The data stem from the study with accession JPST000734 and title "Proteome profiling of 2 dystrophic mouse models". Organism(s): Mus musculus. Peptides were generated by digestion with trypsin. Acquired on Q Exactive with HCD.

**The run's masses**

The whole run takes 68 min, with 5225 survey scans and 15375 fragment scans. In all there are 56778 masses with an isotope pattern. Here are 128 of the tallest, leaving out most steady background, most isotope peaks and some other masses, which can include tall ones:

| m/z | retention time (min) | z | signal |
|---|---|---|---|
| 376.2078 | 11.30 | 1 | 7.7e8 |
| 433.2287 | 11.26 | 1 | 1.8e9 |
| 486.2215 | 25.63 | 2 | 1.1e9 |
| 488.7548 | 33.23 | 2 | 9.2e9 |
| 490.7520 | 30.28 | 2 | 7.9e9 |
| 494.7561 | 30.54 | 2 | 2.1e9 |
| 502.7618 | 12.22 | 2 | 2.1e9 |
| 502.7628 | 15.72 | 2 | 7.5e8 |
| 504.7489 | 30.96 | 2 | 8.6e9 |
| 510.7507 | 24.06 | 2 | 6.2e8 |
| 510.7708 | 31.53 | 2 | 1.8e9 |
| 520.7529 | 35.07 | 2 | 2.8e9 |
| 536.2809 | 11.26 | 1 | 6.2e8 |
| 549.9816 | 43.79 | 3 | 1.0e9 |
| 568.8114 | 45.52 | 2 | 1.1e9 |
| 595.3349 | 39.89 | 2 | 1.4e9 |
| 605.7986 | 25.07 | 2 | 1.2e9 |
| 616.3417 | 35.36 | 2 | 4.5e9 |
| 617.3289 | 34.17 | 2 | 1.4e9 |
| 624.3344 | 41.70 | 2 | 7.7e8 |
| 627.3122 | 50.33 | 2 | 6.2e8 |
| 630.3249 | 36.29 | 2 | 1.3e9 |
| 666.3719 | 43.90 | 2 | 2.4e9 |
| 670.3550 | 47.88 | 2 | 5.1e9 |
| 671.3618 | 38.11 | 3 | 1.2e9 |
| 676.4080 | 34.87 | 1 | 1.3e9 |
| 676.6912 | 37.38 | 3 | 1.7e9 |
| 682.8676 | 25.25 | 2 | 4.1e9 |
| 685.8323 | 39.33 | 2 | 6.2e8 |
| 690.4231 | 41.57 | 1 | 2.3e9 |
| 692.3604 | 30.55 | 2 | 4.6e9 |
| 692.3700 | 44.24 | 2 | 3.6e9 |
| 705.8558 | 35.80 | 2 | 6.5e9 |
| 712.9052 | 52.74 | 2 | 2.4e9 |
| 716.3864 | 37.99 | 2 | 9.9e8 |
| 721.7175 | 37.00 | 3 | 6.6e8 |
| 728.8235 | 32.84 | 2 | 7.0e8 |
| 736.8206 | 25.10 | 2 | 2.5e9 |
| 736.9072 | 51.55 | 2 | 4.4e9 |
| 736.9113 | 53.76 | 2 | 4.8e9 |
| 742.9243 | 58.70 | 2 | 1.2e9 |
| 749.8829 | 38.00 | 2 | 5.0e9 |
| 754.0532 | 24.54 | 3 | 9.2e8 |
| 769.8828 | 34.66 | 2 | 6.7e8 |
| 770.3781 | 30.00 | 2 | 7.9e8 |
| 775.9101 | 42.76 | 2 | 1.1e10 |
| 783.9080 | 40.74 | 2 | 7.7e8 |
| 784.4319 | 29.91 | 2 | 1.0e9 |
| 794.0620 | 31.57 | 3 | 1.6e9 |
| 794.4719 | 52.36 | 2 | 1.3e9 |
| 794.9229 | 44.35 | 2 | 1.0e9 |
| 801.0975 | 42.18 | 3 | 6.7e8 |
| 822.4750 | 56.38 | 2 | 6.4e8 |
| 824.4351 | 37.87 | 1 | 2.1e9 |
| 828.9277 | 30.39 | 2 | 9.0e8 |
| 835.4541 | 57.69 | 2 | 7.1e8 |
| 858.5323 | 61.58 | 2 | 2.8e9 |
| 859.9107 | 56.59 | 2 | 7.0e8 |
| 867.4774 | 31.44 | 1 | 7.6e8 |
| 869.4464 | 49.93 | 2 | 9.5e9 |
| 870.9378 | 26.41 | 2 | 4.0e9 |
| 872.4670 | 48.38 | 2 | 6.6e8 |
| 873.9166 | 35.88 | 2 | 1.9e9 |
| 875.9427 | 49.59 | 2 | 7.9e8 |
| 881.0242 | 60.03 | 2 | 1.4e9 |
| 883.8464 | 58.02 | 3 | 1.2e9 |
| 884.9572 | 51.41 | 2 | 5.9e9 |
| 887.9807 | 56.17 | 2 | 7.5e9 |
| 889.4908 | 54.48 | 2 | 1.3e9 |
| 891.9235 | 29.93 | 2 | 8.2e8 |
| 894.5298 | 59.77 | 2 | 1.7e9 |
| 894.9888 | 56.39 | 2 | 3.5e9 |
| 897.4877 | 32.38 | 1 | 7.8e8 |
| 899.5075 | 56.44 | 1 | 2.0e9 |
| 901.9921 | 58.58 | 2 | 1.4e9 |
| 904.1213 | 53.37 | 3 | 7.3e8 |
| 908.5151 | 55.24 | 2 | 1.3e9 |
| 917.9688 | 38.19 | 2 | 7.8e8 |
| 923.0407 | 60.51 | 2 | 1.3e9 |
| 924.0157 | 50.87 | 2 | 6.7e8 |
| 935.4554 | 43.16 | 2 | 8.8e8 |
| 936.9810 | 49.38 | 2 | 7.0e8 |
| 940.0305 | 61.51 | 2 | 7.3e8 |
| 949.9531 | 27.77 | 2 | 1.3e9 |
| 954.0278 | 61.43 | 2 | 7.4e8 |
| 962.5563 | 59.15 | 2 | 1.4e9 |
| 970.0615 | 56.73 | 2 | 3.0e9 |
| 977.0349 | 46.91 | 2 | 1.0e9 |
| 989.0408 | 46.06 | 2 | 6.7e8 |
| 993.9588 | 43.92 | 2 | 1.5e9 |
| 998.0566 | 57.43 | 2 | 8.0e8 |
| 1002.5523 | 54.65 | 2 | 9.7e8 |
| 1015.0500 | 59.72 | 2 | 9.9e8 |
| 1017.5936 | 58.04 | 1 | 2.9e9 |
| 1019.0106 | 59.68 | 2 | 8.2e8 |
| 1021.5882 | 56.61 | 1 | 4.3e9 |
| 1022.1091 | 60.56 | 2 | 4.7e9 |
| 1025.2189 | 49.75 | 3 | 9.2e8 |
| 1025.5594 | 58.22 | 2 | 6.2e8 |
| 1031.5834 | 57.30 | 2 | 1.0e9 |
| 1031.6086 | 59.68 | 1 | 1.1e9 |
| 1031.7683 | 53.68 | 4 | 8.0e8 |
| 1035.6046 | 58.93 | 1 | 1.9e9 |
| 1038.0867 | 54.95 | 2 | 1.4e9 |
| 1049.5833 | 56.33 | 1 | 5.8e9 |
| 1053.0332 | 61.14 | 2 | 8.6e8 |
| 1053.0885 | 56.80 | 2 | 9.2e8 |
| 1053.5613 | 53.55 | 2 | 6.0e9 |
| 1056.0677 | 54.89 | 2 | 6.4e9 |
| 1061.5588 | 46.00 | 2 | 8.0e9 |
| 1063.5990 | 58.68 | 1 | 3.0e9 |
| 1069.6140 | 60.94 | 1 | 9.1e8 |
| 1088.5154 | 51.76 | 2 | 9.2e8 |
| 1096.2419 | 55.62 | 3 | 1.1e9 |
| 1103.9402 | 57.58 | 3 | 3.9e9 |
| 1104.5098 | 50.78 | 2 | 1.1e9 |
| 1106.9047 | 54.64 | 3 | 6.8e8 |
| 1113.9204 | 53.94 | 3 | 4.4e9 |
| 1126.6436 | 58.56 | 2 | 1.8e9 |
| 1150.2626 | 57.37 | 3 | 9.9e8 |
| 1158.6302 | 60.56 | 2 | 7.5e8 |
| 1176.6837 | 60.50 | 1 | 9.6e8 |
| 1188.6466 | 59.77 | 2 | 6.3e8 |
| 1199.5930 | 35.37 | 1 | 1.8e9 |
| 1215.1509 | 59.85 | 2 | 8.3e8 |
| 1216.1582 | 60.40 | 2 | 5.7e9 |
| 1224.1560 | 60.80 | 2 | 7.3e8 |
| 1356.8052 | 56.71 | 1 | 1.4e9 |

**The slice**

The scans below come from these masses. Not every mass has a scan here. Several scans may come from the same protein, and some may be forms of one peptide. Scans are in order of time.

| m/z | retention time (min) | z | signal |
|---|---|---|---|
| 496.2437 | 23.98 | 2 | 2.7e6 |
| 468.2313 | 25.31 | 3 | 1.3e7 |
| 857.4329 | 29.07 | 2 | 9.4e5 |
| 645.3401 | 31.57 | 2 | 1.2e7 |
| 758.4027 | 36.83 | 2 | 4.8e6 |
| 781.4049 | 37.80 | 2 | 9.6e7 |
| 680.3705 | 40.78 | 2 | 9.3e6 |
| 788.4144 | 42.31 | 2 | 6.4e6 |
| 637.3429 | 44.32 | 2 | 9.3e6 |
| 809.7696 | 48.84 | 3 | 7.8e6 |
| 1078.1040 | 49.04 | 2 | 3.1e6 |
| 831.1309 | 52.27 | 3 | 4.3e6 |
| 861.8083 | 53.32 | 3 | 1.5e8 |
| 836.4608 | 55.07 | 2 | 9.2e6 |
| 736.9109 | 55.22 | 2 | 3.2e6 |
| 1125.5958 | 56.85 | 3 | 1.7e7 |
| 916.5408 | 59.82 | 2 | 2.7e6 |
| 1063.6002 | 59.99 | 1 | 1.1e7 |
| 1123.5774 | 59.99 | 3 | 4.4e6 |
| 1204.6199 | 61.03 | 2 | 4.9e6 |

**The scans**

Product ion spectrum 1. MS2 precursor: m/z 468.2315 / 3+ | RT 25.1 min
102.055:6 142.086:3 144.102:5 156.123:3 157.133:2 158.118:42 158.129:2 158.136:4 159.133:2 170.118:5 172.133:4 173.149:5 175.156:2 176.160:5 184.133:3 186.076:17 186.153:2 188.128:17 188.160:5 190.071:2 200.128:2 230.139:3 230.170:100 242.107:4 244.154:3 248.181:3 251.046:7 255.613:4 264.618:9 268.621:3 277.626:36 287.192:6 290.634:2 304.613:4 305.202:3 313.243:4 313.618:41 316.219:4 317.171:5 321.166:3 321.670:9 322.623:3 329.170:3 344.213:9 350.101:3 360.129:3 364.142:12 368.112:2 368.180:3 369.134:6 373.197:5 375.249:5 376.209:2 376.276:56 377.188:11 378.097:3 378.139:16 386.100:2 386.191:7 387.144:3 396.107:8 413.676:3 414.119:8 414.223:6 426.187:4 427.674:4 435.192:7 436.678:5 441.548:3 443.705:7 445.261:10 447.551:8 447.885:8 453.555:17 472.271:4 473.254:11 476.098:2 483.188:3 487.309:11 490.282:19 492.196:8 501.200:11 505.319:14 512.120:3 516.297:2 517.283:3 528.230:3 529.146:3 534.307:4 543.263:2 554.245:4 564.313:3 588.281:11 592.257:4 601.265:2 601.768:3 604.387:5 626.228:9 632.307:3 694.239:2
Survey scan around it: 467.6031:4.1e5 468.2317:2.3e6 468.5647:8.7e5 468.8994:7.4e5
Fragment matches: y(1)+ (376.276) | y(2)+ (543.263) | y(3)++ (321.670) | y(4)++ (386.191) | y(5)++ (443.705) | b(1)+ (287.192) | b(3)+ (517.283) | b(4)+ (632.307) | y(4)-H2O++ (377.188) | y(5)-NH3++ (435.192) | E immonium (102.055) | cleaved tag (230.170)
First choice: (tmt)-GTEDEVEK(tmt) + a calcium ion in place of two protons (+37.947 Da) (site open), possible, 40%
Protein: Tropomyosin beta chain (Tpm2, P58774), if the peptide is right

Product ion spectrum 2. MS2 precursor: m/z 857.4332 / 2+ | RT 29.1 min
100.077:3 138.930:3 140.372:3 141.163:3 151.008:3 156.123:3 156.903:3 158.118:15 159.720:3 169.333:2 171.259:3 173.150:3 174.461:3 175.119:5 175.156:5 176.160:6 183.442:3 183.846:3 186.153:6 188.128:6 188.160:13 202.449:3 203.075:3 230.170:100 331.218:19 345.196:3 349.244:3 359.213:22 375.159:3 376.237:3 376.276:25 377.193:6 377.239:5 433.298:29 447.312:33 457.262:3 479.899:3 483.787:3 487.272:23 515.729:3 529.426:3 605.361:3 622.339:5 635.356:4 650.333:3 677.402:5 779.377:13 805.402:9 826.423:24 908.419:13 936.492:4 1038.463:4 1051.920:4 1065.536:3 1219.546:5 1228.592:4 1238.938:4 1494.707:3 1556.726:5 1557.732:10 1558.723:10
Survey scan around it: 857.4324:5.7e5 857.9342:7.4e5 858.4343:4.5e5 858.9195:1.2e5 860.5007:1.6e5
Fragment matches: y(1)+ (376.276) | y(2)+ (447.312) | y(4)+ (677.402) | b(1)+ (359.213) | b(2)+ (487.272) | b(3)+ (650.333) | b(4)+ (779.377) | b(5)+ (908.419) | a(1)+ (331.218) | a(3)+ (622.339) | cleaved tag (230.170)
First choice: (tmt)-EQYEEETEAK(tmt), confident, 99%
Protein: Myosin-7 (Myh7, Q91Z83)

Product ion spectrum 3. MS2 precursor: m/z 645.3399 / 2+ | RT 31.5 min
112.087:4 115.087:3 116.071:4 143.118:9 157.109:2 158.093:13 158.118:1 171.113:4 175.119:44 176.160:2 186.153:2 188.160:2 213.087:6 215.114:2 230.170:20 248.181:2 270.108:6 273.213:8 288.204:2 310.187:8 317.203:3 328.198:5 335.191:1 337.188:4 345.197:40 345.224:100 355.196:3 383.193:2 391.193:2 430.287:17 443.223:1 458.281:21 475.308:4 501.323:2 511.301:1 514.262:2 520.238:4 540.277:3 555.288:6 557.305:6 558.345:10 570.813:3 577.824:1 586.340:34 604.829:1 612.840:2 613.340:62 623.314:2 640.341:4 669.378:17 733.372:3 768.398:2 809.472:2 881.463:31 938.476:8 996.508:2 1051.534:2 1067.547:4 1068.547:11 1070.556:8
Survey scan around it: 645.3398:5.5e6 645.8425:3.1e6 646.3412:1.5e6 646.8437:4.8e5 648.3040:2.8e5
Fragment matches: y(1)+ (175.119) | y(2)+ (288.204) | y(3)+ (345.224) | y(5)+ (557.305) | b(1)+ (345.197) | b(2)+ (458.281) | b(3)+ (586.340) | b(4)+ (733.372) | y(1)-H2O+ (157.109) | y(1)-NH3+ (158.093) | y(3)-NH3+ (328.198) | y(4)-NH3+ (443.223) | y(5)-NH3+ (540.277) | y(6)-CH4SO+ (640.341) | y(7)-CH4SO+ (768.398) | b(4)-CH4SO+ (669.378) | b(6)-CH4SO+ (881.463) | b(7)-CH4SO+ (938.476) | a(1)+ (317.203) | a(2)+ (430.287) | a(3)+ (558.345) | parent-CH4SO++ (613.340) | int GI-CO (143.118) | int GI (171.113) | int PD (213.087) | int PDG (270.108) | int PDGI (383.193) | R-NH3 immonium (112.087) | cleaved tag (230.170)
First choice: (tmt)-DIQM(ox)PDGIR, confident, 99%
Protein: Cytoplasmic dynein 1 heavy chain 1 (Dync1h1, Q9JHU4)

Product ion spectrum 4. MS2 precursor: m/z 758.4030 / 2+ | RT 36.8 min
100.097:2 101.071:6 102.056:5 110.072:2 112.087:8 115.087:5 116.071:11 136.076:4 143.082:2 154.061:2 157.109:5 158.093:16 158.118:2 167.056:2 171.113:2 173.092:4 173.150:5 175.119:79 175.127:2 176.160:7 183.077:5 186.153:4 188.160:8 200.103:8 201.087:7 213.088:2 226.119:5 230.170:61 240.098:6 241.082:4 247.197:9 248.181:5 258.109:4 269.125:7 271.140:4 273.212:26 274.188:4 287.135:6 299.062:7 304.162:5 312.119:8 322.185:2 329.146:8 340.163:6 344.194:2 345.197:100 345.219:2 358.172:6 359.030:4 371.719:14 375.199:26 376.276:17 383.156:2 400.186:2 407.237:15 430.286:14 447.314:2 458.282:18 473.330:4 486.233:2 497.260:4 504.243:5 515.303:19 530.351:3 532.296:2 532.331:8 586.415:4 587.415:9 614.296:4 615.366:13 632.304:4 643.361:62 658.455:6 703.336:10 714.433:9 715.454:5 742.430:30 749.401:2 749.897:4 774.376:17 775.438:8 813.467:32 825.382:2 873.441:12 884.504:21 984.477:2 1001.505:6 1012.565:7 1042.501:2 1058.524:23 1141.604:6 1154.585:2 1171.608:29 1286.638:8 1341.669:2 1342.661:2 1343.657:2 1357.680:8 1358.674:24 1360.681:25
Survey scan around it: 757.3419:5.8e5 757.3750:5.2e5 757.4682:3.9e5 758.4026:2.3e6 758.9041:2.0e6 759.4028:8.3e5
Fragment matches: y(1)+ (175.119) | y(2)+ (304.162) | y(3)+ (375.199) | y(4)+ (504.243) | y(5)+ (632.304) | y(6)+ (703.336) | y(7)+ (774.376) | y(8)+ (873.441) | y(9)+ (1001.505) | y(10)+ (1058.524) | y(11)+ (1171.608) | b(1)+ (345.197) | b(2)+ (458.282) | b(3)+ (515.303) | b(4)+ (643.361) | b(5)+ (742.430) | b(6)+ (813.467) | b(7)+ (884.504) | b(8)+ (1012.565) | b(9)+ (1141.604) | y(1)-H2O+ (157.109) | y(1)-NH3+ (158.093) | y(2)-NH3+ (287.135) | y(3)-NH3+ (358.172) | y(4)-H2O+ (486.233) | y(9)-NH3+ (984.477) | y(11)-NH3+ (1154.585) | a(2)+ (430.286) | a(4)+ (615.366) | a(5)+ (714.433) | parent-H2O++ (749.401) | int AA-CO (115.087) | int AA (143.082) | int LG (171.113) | int EA-CO (173.092) | int EA-H2O (183.077) | int AQ (200.103) | int EA (201.087) | int QE-H2O (240.098) | int QE (258.109) | int AAQ (271.140) | int AQE (329.146) | int AAQE (400.186) | Q immonium (101.071) | E immonium (102.056) | R-NH3 immonium (112.087) | cleaved tag (230.170)
First choice: (tmt)-DLGQVAAQEAER, confident, 99%
Protein: Methylthioribose-1-phosphate isomerase (Mri1, Q9CQT1)

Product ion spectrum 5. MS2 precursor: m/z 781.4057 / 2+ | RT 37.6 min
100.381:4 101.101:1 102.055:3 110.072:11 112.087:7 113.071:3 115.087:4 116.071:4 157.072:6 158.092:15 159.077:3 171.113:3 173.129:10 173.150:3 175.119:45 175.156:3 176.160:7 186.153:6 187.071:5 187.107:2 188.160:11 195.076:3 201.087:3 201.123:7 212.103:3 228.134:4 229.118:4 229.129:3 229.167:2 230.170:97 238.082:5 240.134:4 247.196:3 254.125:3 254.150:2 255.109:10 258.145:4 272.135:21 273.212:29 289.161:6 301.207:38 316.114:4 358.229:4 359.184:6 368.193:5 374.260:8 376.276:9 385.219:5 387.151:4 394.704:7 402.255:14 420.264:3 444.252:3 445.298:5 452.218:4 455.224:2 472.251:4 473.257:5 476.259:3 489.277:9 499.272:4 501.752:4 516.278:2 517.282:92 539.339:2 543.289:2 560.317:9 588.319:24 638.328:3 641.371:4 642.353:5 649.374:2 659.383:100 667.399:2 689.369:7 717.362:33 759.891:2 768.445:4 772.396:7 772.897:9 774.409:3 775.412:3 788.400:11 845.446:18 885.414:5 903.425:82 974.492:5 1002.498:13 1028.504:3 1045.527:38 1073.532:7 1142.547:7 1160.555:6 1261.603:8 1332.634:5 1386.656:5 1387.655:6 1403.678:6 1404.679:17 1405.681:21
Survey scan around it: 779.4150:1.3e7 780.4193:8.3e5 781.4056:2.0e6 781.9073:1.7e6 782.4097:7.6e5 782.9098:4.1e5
Fragment matches: y(1)+ (175.119) | y(2)+ (289.161) | y(4)+ (489.277) | y(5)+ (560.317) | y(6)+ (659.383) | y(7)+ (774.409) | y(8)+ (845.446) | y(9)+ (974.492) | y(10)+ (1045.527) | y(12)+ (1261.603) | b(1)+ (301.207) | b(2)+ (402.255) | b(3)+ (517.282) | b(4)+ (588.319) | b(5)+ (717.362) | b(6)+ (788.400) | b(7)+ (903.425) | b(8)+ (1002.498) | b(9)+ (1073.532) | b(10)+ (1160.555) | y(1)-NH3+ (158.092) | y(2)-NH3+ (272.135) | y(3)-NH3+ (385.219) | y(4)-NH3+ (472.251) | y(5)-NH3+ (543.289) | y(6)-H2O+ (641.371) | y(6)-NH3+ (642.353) | y(10)-NH3+ (1028.504) | b(3)-H2O+ (499.272) | b(7)-H2O+ (885.414) | b(10)-H2O+ (1142.547) | a(1)+ (273.212) | a(2)+ (374.260) | a(5)+ (689.369) | parent-H2O++ (772.396) | parent-NH3++ (772.897) | int AS (159.077) | int VA (171.113) | int SL-CO (173.129) | int DA (187.071) | int AE (201.087) | int SL (201.123) | int LN (228.134) | int VAS-H2O (240.134) | int VAS (258.145) | int DAE (316.114) | int DAEA (387.151) | E immonium (102.055) | R-NH3 immonium (112.087) | cleaved tag (230.170) | y(7)+ iso1 (775.412)
First choice: (tmt)-ATDAEADVASLNR, confident, 99%
Protein: Tropomyosin beta chain (Tpm2, P58774) (or a close relative)

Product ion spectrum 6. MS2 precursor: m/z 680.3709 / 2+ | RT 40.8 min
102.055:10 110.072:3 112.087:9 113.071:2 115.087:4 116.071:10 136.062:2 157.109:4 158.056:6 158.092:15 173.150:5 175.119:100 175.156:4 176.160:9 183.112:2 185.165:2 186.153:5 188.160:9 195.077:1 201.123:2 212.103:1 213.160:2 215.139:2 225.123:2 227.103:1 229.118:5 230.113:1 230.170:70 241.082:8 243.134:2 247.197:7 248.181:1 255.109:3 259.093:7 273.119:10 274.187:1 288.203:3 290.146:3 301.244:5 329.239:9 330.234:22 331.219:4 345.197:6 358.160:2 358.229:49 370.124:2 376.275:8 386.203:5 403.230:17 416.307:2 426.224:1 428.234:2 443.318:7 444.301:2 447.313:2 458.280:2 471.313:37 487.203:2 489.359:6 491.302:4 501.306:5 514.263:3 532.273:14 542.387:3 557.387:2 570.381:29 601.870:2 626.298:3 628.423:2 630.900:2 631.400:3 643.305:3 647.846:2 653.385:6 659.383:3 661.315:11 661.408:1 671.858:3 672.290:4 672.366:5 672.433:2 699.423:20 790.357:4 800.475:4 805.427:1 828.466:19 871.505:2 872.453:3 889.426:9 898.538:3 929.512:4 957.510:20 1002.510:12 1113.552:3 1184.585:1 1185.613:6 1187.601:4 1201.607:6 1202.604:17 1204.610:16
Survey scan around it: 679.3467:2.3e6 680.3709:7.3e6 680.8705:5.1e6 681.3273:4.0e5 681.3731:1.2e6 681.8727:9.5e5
Fragment matches: y(1)+ (175.119) | y(2)+ (290.146) | y(3)+ (403.230) | y(4)+ (532.273) | y(5)+ (661.315) | y(6)+ (790.357) | y(7)+ (889.426) | y(8)+ (1002.510) | b(1)+ (358.229) | b(2)+ (471.313) | b(3)+ (570.381) | b(4)+ (699.423) | b(5)+ (828.466) | b(6)+ (957.510) | b(8)+ (1185.613) | y(1)-H2O+ (157.109) | y(1)-NH3+ (158.092) | y(2)-NH3+ (273.119) | y(3)-NH3+ (386.203) | y(4)-H2O+ (514.263) | y(5)-H2O+ (643.305) | a(1)+ (330.234) | a(2)+ (443.318) | a(3)+ (542.387) | a(5)+ (800.475) | a(6)+ (929.512) | parent-NH3++ (671.858) | int LV-CO (185.165) | int VE-CO (201.123) | int LV (213.160) | int EL-CO (215.139) | int EL-H2O (225.123) | int VE (229.118) | int EE-H2O (241.082) | int EL (243.134) | int EE (259.093) | int VEE (358.160) | int VEEE (487.203) | E immonium (102.055) | R-NH3 immonium (112.087) | cleaved tag (230.170)
First choice: (tmt)-QLVEEELDR, confident, 99%
Protein: Tropomyosin beta chain (Tpm2, P58774) (or a close relative)

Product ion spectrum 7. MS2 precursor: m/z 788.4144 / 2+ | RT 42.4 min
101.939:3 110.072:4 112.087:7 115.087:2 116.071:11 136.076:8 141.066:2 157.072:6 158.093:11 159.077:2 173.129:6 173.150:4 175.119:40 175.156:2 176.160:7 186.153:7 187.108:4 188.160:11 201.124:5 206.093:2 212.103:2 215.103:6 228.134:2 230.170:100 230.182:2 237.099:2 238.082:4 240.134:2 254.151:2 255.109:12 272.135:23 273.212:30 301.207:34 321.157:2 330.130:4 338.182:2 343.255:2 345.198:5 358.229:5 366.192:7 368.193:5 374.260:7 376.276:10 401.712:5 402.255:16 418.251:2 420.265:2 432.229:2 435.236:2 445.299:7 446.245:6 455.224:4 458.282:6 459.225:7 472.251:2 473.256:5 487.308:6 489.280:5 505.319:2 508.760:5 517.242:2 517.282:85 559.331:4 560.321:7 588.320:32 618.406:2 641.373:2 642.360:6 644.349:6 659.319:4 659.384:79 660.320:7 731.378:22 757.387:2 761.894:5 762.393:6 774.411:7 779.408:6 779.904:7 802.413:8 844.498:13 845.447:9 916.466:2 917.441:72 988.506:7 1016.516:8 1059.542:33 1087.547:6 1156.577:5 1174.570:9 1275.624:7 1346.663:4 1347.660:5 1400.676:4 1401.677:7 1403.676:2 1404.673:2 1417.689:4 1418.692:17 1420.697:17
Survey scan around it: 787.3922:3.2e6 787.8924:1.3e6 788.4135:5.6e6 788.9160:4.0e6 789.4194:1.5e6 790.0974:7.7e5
Relative to scan 5, the neutral mass is about 14.02 Da heavier. Shared peaks include scan 5's b(3)+, b(4)+, y(1)+, y(4)+, y(5)+, y(6)+, y(7)+ and y(8)+. Moved by the same mass: scan 5's b(5)+ to 731.378, b(6)+ to 802.413, b(7)+ to 917.441, b(8)+ to 1016.516, b(9)+ to 1087.547.
Fragment matches: y(1)+ (175.119) | y(4)+ (489.280) | y(5)+ (560.321) | y(6)+ (659.384) | y(7)+ (774.411) | y(8)+ (845.447) | y(9)+ (988.506) | y(10)+ (1059.542) | y(12)+ (1275.624) | b(1)+ (301.207) | b(2)+ (402.255) | b(3)+ (517.282) | b(4)+ (588.320) | b(5)+ (731.378) | b(6)+ (802.413) | b(7)+ (917.441) | b(8)+ (1016.516) | b(9)+ (1087.547) | b(10)+ (1174.570) | y(1)-NH3+ (158.093) | y(2)-NH3+ (272.135) | y(4)-NH3+ (472.251) | y(6)-H2O+ (641.373) | y(6)-NH3+ (642.360) | y(7)-NH3+ (757.387) | b(10)-H2O+ (1156.577) | a(1)+ (273.212) | a(2)+ (374.260) | parent-H2O++ (779.408) | parent-NH3++ (779.904) | int AS-H2O (141.066) | int AS (159.077) | int SL-CO (173.129) | int AE(me)-CO (187.108) | int SL (201.124) | int AE(me) (215.103) | int LN (228.134) | int DAE(me) (330.130) | R-NH3 immonium (112.087) | cleaved tag (230.170)
First choice: (tmt)-ATDAE(me)ADVASLNR, probable, 90%
Protein: Tropomyosin beta chain (Tpm2, P58774) (or a close relative)

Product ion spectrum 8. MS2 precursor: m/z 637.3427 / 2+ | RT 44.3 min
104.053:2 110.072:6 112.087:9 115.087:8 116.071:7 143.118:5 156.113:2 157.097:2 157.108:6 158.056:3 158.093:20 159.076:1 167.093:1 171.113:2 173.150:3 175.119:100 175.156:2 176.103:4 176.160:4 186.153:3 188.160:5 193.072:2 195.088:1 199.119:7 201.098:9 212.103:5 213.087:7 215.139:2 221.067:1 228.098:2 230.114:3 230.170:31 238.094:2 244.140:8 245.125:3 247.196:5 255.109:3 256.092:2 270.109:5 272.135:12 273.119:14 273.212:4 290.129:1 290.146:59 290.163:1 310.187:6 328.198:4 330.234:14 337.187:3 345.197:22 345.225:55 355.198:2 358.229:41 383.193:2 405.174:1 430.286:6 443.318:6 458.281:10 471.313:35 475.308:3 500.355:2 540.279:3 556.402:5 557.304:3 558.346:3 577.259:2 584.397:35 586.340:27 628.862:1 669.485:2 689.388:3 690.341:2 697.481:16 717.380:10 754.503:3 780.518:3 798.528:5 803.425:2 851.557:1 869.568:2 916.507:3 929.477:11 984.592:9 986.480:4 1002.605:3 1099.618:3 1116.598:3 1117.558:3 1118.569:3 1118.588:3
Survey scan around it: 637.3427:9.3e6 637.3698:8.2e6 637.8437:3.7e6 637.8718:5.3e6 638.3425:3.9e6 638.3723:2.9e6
Against scan 3, the neutral mass is about 15.99 Da lighter. Recurring here: that scan's b(1)+, b(2)+, b(3)+, y(1)+, y(3)+ and y(5)+. Shifted by that mass: that scan's b(4)+ to 717.380.
Fragment matches: y(1)+ (175.119) | y(3)+ (345.225) | y(5)+ (557.304) | b(1)+ (345.197) | b(2)+ (458.281) | b(3)+ (586.340) | b(4)+ (717.380) | b(7)+ (986.480) | y(1)-H2O+ (157.108) | y(1)-NH3+ (158.093) | y(3)-NH3+ (328.198) | y(5)-NH3+ (540.279) | a(2)+ (430.286) | a(3)+ (558.346) | a(4)+ (689.388) | int PDG (270.109) | int PDGI (383.193) | M immonium (104.053) | R-NH3 immonium (112.087) | cleaved tag (230.170)
First choice: (tmt)-DIQMPDGIR, confident, 99%
Protein: Cytoplasmic dynein 1 heavy chain 1 (Dync1h1, Q9JHU4)
Further peaks fit a co-eluting peptide: (tmt)-QLLLTADDR, 2+, precursor 637.37. Ions: y(2)+ (290.146) | y(3)+ (405.174) | b(2)+ (471.313) | y(5)+ (577.259) | b(3)+ (584.397) | y(6)+ (690.341) | b(4)+ (697.481) | b(5)+ (798.528) | y(7)+ (803.425) | b(6)+ (869.568) | y(8)+ (916.507) | b(7)+ (984.592) | b(8)+ (1099.618)

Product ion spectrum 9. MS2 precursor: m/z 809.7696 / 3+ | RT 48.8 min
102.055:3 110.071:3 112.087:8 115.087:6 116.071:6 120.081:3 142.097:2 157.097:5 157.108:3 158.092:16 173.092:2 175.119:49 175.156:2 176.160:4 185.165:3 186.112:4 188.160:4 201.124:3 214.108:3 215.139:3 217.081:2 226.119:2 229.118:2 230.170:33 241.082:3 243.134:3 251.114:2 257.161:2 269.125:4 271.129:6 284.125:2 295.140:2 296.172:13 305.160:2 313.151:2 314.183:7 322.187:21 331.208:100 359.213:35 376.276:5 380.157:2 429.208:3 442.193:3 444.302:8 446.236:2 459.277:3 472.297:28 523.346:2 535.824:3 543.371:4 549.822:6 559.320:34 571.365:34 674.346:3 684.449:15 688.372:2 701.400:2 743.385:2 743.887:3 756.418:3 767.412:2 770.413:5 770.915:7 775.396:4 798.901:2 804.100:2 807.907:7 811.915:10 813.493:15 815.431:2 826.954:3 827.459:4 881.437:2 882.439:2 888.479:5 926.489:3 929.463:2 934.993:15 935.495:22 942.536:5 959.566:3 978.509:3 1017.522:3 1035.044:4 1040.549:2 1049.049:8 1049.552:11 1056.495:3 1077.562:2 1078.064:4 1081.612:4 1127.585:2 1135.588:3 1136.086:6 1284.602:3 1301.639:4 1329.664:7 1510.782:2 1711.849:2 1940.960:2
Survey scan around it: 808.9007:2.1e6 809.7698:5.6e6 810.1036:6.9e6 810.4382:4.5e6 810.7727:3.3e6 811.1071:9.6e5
Fragment matches: y(1)+ (175.119) | y(3)+ (331.208) | y(4)+ (446.236) | y(5)+ (559.320) | y(6)+ (674.346) | y(7)+ (775.396) | y(8)+ (888.479) | y(9)+ (1017.522) | y(12)+ (1329.664) | y(13)++ (743.385) | y(14)++ (807.907) | y(17)++ (978.509) | y(18)++ (1035.044) | b(1)+ (359.213) | b(2)+ (472.297) | b(3)+ (571.365) | b(4)+ (684.449) | b(5)+ (813.493) | b(6)+ (942.536) | b(7)++ (549.822) | b(11)++ (770.413) | b(12)++ (826.954) | b(14)++ (934.993) | b(16)++ (1049.049) | b(17)++ (1077.562) | y(1)-H2O+ (157.108) | y(1)-NH3+ (158.092) | y(2)-NH3+ (257.161) | y(3)-NH3+ (314.183) | y(4)-NH3+ (429.208) | y(14)-H2O++ (798.901) | b(7)-NH3+ (1081.612) | b(14)-NH3++ (926.489) | a(2)+ (444.302) | a(3)+ (543.371) | parent-NH3+++ (804.100) | int GV (157.097) | int DL-CO (201.124) | int LT (215.139) | int TD (217.081) | int DL (229.118) | int IE (243.134) | int PSQ-H2O (295.140) | int PSQ (313.151) | int PSQE (442.193) | E immonium (102.055) | R-NH3 immonium (112.087) | cleaved tag (230.170) | y(13)++ iso1 (743.887) | b(11)++ iso1 (770.915) | b(12)++ iso1 (827.459) | b(14)++ iso1 (935.495) | b(16)++ iso1 (1049.552) | b(17)++ iso1 (1078.064)
First choice: (tmt)-EIVIEERPSQELTDLN(deam)GVR, confident, 99%
Protein: Methylthioribose-1-phosphate isomerase (Mri1, Q9CQT1)

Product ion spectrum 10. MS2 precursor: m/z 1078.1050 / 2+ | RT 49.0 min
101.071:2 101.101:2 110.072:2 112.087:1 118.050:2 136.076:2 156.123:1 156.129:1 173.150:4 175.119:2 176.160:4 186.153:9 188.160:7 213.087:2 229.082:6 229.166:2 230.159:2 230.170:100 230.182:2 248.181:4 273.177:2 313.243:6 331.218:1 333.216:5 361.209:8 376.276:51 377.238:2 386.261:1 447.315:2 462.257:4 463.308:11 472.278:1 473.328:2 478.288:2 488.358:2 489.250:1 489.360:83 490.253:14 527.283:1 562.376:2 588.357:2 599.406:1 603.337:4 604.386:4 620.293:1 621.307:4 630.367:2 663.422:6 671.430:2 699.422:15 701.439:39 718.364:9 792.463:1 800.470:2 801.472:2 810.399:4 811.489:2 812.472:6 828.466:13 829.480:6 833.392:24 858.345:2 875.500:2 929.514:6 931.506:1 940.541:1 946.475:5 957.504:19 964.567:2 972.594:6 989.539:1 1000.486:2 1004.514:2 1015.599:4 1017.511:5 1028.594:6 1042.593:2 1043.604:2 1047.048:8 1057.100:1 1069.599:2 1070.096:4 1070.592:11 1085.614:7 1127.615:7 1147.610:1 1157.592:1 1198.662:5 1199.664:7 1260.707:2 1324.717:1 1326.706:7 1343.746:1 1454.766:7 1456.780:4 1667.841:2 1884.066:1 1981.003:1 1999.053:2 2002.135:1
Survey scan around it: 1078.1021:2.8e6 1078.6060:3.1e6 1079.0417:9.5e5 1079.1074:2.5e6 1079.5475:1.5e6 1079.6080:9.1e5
Fragment matches: y(1)+ (376.276) | y(2)+ (489.360) | y(3)+ (604.386) | y(4)+ (701.439) | y(7)+ (1028.594) | y(8)+ (1085.614) | y(11)+ (1456.780) | b(3)+ (699.422) | b(4)+ (828.466) | b(5)+ (957.504) | b(6)+ (1070.592) | b(7)+ (1127.615) | b(9)+ (1326.706) | b(10)+ (1454.766) | y(5)-H2O+ (811.489) | y(5)-NH3+ (812.472) | a(3)+ (671.430) | a(4)+ (800.470) | a(5)+ (929.514) | a(6)+ (1042.593) | parent-NH3++ (1069.599) | int PD (213.087) | Q immonium (101.071) | cleaved tag (230.170) | a(6)+ iso1 (1043.604) | parent-NH3++ iso1 (1070.096)
First choice: (tmt)-QLK(succ)EELGAQQPDLK(tmt), probable, 90%
Protein: Sepiapterin reductase (Spr, Q91XH5)

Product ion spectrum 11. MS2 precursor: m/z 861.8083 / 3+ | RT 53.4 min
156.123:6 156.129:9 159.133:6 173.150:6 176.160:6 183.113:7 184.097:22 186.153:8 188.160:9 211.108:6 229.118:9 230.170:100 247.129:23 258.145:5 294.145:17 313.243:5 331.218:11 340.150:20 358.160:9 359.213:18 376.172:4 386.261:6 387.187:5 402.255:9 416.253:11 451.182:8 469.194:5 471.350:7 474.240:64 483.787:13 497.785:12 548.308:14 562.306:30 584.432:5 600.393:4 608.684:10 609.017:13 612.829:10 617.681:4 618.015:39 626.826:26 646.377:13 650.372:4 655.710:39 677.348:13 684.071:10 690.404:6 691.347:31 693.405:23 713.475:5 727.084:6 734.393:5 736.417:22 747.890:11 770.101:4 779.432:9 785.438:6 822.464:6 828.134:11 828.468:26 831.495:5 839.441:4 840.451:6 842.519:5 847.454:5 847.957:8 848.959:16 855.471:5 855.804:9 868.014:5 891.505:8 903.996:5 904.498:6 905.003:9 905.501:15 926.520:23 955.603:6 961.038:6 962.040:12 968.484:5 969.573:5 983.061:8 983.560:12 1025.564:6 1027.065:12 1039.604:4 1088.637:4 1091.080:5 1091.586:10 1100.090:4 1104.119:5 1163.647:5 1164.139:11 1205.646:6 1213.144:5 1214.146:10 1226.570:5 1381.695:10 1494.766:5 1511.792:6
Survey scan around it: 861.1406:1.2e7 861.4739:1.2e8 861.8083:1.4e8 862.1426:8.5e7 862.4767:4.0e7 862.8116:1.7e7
Fragment matches: y(6)+ (1088.637) | b(1)+ (359.213) | b(2)+ (474.240) | b(3)+ (831.495) | b(3)++ (416.253) | b(4)++ (497.785) | b(5)++ (562.306) | b(6)++ (626.826) | b(7)+ (1381.695) | b(7)++ (691.347) | b(8)+ (1494.766) | b(8)++ (747.890) | y(5)-H2O+ (842.519) | a(1)+ (331.218) | parent-H2O+++ (855.471) | parent-NH3+++ (855.804) | int K(tmt)YE (650.372) | cleaved tag (230.170)
First choice: (tmt)-EDK(tmt)YEEEIK(succ)LLEEK(tmt) isolated at M+1, probable, 90%
Protein: Tropomyosin beta chain (Tpm2, P58774)

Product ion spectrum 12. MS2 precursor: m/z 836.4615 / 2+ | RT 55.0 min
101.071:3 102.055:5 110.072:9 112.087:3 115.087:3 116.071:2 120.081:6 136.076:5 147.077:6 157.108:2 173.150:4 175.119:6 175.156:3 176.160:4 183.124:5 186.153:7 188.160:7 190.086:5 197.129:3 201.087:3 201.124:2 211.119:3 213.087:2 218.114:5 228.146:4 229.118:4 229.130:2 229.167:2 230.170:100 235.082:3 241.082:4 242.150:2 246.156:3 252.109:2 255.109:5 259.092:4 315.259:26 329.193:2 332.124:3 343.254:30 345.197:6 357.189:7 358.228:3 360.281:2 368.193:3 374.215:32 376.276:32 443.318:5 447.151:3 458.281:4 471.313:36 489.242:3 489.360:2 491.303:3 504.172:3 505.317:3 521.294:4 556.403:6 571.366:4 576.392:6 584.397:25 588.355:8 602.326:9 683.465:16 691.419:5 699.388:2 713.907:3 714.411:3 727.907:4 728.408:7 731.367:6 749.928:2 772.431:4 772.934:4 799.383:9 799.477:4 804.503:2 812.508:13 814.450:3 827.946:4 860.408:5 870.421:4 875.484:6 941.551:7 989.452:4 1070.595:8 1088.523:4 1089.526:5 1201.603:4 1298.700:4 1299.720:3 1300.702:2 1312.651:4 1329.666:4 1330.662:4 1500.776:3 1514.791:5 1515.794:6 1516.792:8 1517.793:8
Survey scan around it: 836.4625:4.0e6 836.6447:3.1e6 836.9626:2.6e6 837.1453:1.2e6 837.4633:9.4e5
Fragment matches: y(1)+ (147.077) | y(2)+ (218.114) | y(3)+ (374.215) | y(4)+ (489.242) | y(5)+ (602.326) | y(6)+ (731.367) | y(7)+ (860.408) | y(8)+ (989.452) | y(9)+ (1088.523) | y(10)+ (1201.603) | y(11)+ (1329.666) | b(1)+ (343.254) | b(2)+ (471.313) | b(3)+ (584.397) | b(4)+ (683.465) | b(5)+ (812.508) | b(6)+ (941.551) | b(7)+ (1070.595) | b(9)+ (1298.700) | b(10)++ (727.907) | y(2)-NH3+ (201.087) | y(3)-NH3+ (357.189) | a(1)+ (315.259) | a(2)+ (443.318) | a(3)+ (556.403) | parent-NH3++ (827.946) | int VE-CO (201.124) | int RA (228.146) | int VE (229.118) | int EE-H2O (241.082) | int QL (242.150) | int EE (259.092) | Q immonium (101.071) | E immonium (102.055) | R-NH3 immonium (112.087) | cleaved tag (230.170) | b(10)++ iso1 (728.408) | y(9)+ iso1 (1089.526) | y(11)+ iso1 (1330.662)
First choice: (tmt)-IQLVEEELDRAQ, confident, 99%
Protein: Tropomyosin beta chain (Tpm2, P58774) (or a close relative)

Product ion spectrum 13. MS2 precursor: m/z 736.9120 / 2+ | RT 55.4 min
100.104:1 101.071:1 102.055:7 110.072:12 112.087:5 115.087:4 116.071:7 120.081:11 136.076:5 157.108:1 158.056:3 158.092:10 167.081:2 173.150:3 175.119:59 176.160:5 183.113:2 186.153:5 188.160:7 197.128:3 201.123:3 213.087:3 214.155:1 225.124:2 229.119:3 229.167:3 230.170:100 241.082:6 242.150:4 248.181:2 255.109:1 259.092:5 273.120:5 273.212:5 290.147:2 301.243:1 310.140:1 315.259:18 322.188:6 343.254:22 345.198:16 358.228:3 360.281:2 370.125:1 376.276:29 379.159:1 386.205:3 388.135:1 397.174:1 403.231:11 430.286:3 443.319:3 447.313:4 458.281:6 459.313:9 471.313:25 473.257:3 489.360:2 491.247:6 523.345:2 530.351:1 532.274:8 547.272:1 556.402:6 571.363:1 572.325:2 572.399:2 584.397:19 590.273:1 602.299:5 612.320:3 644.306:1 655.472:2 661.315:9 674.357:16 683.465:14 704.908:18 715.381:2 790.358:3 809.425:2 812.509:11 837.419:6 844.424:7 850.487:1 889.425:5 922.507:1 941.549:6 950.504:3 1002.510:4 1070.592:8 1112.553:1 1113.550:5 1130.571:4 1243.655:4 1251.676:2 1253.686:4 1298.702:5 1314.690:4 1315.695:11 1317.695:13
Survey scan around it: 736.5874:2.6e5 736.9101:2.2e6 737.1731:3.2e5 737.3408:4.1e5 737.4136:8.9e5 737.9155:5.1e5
Relative to scan 6, this peptide measures about 113.08 Da heavier. Shared peaks include scan 6's y(1)+, y(2)+, y(3)+, y(4)+, y(5)+, y(6)+, y(7)+ and y(8)+. Moved by the same mass: that scan's b(1)+ to 471.313 (b(2)+ here), b(2)+ to 584.397 (b(3)+ here), b(3)+ to 683.465 (b(4)+ here), b(4)+ to 812.509 (b(5)+ here), b(5)+ to 941.549 (b(6)+ here).
Fragment matches: y(1)+ (175.119) | y(2)+ (290.147) | y(3)+ (403.231) | y(4)+ (532.274) | y(5)+ (661.315) | y(6)+ (790.358) | y(7)+ (889.425) | y(8)+ (1002.510) | y(9)+ (1130.571) | b(1)+ (343.254) | b(2)+ (471.313) | b(3)+ (584.397) | b(4)+ (683.465) | b(5)+ (812.509) | b(6)+ (941.549) | b(7)+ (1070.592) | b(9)+ (1298.702) | y(1)-H2O+ (157.108) | y(1)-NH3+ (158.092) | y(2)-NH3+ (273.120) | y(3)-NH3+ (386.205) | y(9)-H2O+ (1112.553) | y(9)-NH3+ (1113.550) | a(1)+ (315.259) | a(2)+ (443.319) | a(3)+ (556.402) | a(4)+ (655.472) | int EEE-H2O (370.125) | int EEE (388.135) | Q immonium (101.071) | E immonium (102.055) | R-NH3 immonium (112.087) | cleaved tag (230.170)
First choice: (tmt)-IQLVEEELDR, confident, 99%
Protein: Tropomyosin beta chain (Tpm2, P58774) (or a close relative)

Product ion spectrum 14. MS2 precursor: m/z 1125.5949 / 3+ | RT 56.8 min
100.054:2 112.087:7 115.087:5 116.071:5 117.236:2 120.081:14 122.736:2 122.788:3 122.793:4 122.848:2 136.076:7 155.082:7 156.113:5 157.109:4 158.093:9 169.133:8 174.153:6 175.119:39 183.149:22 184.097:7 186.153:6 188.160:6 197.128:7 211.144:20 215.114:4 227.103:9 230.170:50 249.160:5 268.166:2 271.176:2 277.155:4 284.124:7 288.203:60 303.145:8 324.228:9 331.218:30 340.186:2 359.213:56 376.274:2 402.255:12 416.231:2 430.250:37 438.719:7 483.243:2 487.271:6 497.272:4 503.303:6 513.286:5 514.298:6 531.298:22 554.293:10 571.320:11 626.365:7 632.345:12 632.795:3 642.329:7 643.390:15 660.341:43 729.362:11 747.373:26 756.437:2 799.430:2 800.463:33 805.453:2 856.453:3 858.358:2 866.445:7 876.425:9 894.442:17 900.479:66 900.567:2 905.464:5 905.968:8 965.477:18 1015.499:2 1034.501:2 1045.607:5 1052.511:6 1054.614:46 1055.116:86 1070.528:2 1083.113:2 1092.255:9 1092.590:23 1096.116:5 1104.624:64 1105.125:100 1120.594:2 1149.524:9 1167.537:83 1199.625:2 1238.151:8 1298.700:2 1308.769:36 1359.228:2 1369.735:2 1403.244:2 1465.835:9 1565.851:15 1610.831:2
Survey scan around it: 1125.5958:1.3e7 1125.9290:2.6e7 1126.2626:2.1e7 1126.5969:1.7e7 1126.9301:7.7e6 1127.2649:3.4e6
Fragment matches: y(1)+ (175.119) | y(2)+ (288.203) | y(4)+ (514.298) | y(5)+ (571.320) | y(6)+ (799.430) | y(7)+ (900.479) | y(8)+ (1015.499) | y(10)+ (1199.625) | y(11)+ (1298.700) | y(12)+ (1369.735) | y(14)+ (1565.851) | y(19)++ (1104.624) | b(1)+ (359.213) | b(2)+ (430.250) | b(3)+ (531.298) | b(4)+ (660.341) | b(5)+ (747.373) | b(6)+ (894.442) | b(7)+ (965.477) | b(8)+ (1052.511) | b(9)+ (1167.537) | b(14)++ (905.464) | b(21)++ (1238.151) | y(1)-H2O+ (157.109) | y(1)-NH3+ (158.093) | y(2)-NH3+ (271.176) | y(4)-NH3+ (497.272) | y(5)-NH3+ (554.293) | y(5)-H2O++ (277.155) | y(19)-NH3++ (1096.116) | b(3)-H2O+ (513.286) | b(4)-H2O+ (642.329) | b(5)-H2O+ (729.362) | b(6)-H2O+ (876.425) | b(8)-H2O+ (1034.501) | b(9)-H2O+ (1149.524) | a(1)+ (331.218) | a(2)+ (402.255) | a(3)+ (503.303) | a(4)+ (632.345) | a(6)+ (866.445) | int GP (155.082) | int PV-CO (169.133) | int PI-CO (183.149) | int PV (197.128) | int PI (211.144) | int PE (227.103) | int PVA (268.166) | int GPE (284.124) | int PIL (324.228) | int PEI (340.186) | int PILYR (643.390) | R-NH3 immonium (112.087) | F immonium (120.081) | Y immonium (136.076) | cleaved tag (230.170) | b(14)++ iso1 (905.968) | y(19)++ iso1 (1105.125)
First choice: (tmt)-EATESFASDPILYRPVAVALDTK(succ)GPEIR, probable, 90%
Protein: Pyruvate kinase PKM (Pkm, P52480)

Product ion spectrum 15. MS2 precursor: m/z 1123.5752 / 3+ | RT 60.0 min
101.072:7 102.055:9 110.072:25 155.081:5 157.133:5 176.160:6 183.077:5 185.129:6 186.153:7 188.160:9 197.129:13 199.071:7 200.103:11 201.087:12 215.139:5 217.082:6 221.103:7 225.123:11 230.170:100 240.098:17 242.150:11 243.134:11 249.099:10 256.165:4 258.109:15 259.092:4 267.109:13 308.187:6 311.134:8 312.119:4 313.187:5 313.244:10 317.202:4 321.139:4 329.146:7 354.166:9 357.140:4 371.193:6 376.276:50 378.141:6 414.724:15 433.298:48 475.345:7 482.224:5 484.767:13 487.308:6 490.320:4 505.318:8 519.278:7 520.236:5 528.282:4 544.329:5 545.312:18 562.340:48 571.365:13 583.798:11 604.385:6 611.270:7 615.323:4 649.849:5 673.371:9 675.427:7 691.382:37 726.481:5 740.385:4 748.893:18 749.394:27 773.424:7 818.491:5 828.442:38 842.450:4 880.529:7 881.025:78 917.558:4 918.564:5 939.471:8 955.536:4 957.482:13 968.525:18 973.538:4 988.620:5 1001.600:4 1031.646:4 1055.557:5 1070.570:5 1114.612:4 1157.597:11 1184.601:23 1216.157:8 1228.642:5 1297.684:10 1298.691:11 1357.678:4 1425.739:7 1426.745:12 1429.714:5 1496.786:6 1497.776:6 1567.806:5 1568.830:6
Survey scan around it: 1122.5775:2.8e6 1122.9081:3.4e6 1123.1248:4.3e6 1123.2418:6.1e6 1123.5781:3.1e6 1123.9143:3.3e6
Fragment matches: y(1)+ (376.276) | y(2)+ (433.298) | y(3)+ (562.340) | y(4)+ (691.382) | y(5)+ (828.442) | y(5)++ (414.724) | y(6)+ (957.482) | y(7)+ (1070.570) | y(8)+ (1157.597) | y(9)+ (1228.642) | y(10)+ (1357.678) | b(2)+ (242.150) | b(3)+ (371.193) | y(3)-H2O+ (544.329) | y(3)-NH3+ (545.312) | y(4)-H2O+ (673.371) | y(6)-H2O+ (939.471) | b(2)-NH3+ (225.123) | b(3)-NH3+ (354.166) | a(1)+ (101.072) | E immonium (102.055) | H immonium (110.072) | cleaved tag (230.170)
First choice: QLEAEK(tmt)LELQSALEEAEASLEHEEGK(tmt), probable, 90%
Protein: Myosin-7 (Myh7, Q91Z83)

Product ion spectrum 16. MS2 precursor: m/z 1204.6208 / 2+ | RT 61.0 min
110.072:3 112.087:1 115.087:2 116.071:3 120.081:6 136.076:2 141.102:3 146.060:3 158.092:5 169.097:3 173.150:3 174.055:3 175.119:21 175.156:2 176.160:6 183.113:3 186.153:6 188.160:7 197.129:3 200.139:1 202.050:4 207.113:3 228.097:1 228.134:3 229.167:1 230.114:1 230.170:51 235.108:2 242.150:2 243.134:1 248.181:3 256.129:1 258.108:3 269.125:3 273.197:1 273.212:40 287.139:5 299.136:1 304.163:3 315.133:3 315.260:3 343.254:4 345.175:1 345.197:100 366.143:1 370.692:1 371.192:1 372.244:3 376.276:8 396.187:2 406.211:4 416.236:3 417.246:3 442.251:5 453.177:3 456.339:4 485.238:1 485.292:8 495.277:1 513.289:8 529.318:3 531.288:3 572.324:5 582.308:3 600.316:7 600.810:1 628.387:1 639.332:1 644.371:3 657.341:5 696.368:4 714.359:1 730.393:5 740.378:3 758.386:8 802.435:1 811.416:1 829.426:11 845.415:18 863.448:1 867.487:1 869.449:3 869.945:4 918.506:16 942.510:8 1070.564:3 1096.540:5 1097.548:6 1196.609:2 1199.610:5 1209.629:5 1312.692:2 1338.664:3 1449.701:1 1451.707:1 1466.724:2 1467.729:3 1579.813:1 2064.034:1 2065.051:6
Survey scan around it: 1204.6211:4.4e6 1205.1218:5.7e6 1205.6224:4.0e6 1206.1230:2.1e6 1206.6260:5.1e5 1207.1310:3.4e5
Fragment matches: y(1)+ (175.119) | y(2)+ (304.163) | y(3)+ (417.246) | y(4)+ (531.288) | y(5)+ (644.371) | y(8)+ (1096.540) | y(9)+ (1209.629) | y(10)+ (1338.664) | y(11)+ (1466.724) | y(12)+ (1579.813) | y(18)+ (2064.034) | b(1)+ (345.197) | b(2)+ (442.251) | b(3)+ (513.289) | b(4)+ (600.316) | b(5)+ (657.341) | b(6)+ (758.386) | b(7)+ (829.426) | b(8)+ (942.510) | b(9)+ (1070.564) | b(10)+ (1199.610) | b(11)+ (1312.692) | y(1)-NH3+ (158.092) | y(2)-NH3+ (287.139) | y(6)-NH3+ (845.415) | y(11)-NH3+ (1449.701) | b(3)-H2O+ (495.277) | b(4)-H2O+ (582.308) | b(5)-H2O+ (639.332) | b(6)-H2O+ (740.378) | b(7)-H2O+ (811.416) | a(3)+ (485.292) | a(4)+ (572.324) | a(6)+ (730.393) | int PA-CO (141.102) | int PA (169.097) | int LN-CO (200.139) | int SF-CO (207.113) | int LN (228.134) | int GTA (230.114) | int SF (235.108) | int LQ (242.150) | int EI (243.134) | int PAS (256.129) | int QE (258.108) | int FW(diox) (366.143) | int LQE (371.192) | int SFW(diox) (453.177) | int PASGTA (485.238) | R-NH3 immonium (112.087) | F immonium (120.081) | cleaved tag (230.170) | y(8)+ iso1 (1097.548) | y(11)+ iso1 (1467.729)
First choice: (tmt)-DPASGTALQEISFW(diox)LNLER, probable, 90%
Protein: Cytoplasmic dynein 1 heavy chain 1 (Dync1h1, Q9JHU4)

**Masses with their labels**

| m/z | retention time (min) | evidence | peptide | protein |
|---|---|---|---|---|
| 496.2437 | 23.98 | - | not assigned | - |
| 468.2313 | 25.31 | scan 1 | (tmt)-GTEDEVEK(tmt) with a calcium ion in place of two protons (+37.947 Da) (unlocalised) (only a guess) | Tpm2, if the peptide is right |
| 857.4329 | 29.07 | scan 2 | (tmt)-EQYEEETEAK(tmt) | Myh7 |
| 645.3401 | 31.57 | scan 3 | (tmt)-DIQM(ox)PDGIR | Dync1h1 |
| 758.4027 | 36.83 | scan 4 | (tmt)-DLGQVAAQEAER | Mri1 |
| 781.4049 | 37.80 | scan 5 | (tmt)-ATDAEADVASLNR | Tpm2 (or a close relative) |
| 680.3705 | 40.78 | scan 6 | (tmt)-QLVEEELDR | Tpm2 (or a close relative) |
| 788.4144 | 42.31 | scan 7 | (tmt)-ATDAE(me)ADVASLNR | Tpm2 (or a close relative) |
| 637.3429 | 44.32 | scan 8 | (tmt)-DIQMPDGIR | Dync1h1 |
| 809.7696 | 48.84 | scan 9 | (tmt)-EIVIEERPSQELTDLN(deam)GVR | Mri1 |
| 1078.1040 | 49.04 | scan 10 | (tmt)-QLK(succ)EELGAQQPDLK(tmt) | Spr |
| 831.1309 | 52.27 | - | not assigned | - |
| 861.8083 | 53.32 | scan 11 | (tmt)-EDK(tmt)YEEEIK(succ)LLEEK(tmt) isolated at M+1 | Tpm2 |
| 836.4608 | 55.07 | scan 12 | (tmt)-IQLVEEELDRAQ | Tpm2 (or a close relative) |
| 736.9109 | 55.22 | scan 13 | (tmt)-IQLVEEELDR | Tpm2 (or a close relative) |
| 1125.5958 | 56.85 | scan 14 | (tmt)-EATESFASDPILYRPVAVALDTK(succ)GPEIR | Pkm |
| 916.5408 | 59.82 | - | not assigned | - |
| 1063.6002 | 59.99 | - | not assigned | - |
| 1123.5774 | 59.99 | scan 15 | QLEAEK(tmt)LELQSALEEAEASLEHEEGK(tmt) | Myh7 |
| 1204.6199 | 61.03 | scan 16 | (tmt)-DPASGTALQEISFW(diox)LNLER | Dync1h1 |

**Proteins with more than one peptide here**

- Scans 2 and 15: 2 peptides of Myosin-7 (Myh7, Q91Z83). These scans cover residues 1345-1354 and 1532-1557 of its 1935 residues.
- Scans 3, 8 and 16: 2 peptides of Cytoplasmic dynein 1 heavy chain 1 (Dync1h1, Q9JHU4). These scans cover residues 263-281 and 4291-4299 of its 4644 residues.
- Scans 4 and 9: 2 peptides of Methylthioribose-1-phosphate isomerase (Mri1, Q9CQT1). These scans cover residues 102-113 and 294-312 of its 369 residues.
- Scans 5, 6, 7, 11, 12 and 13: 5 peptides of Tropomyosin beta chain (Tpm2, P58774). These scans cover residues 78-90, 92-103 and 218-231 of its 284 residues. 4 of the peptides could also come from a close relative. Scan 1 may belong here too.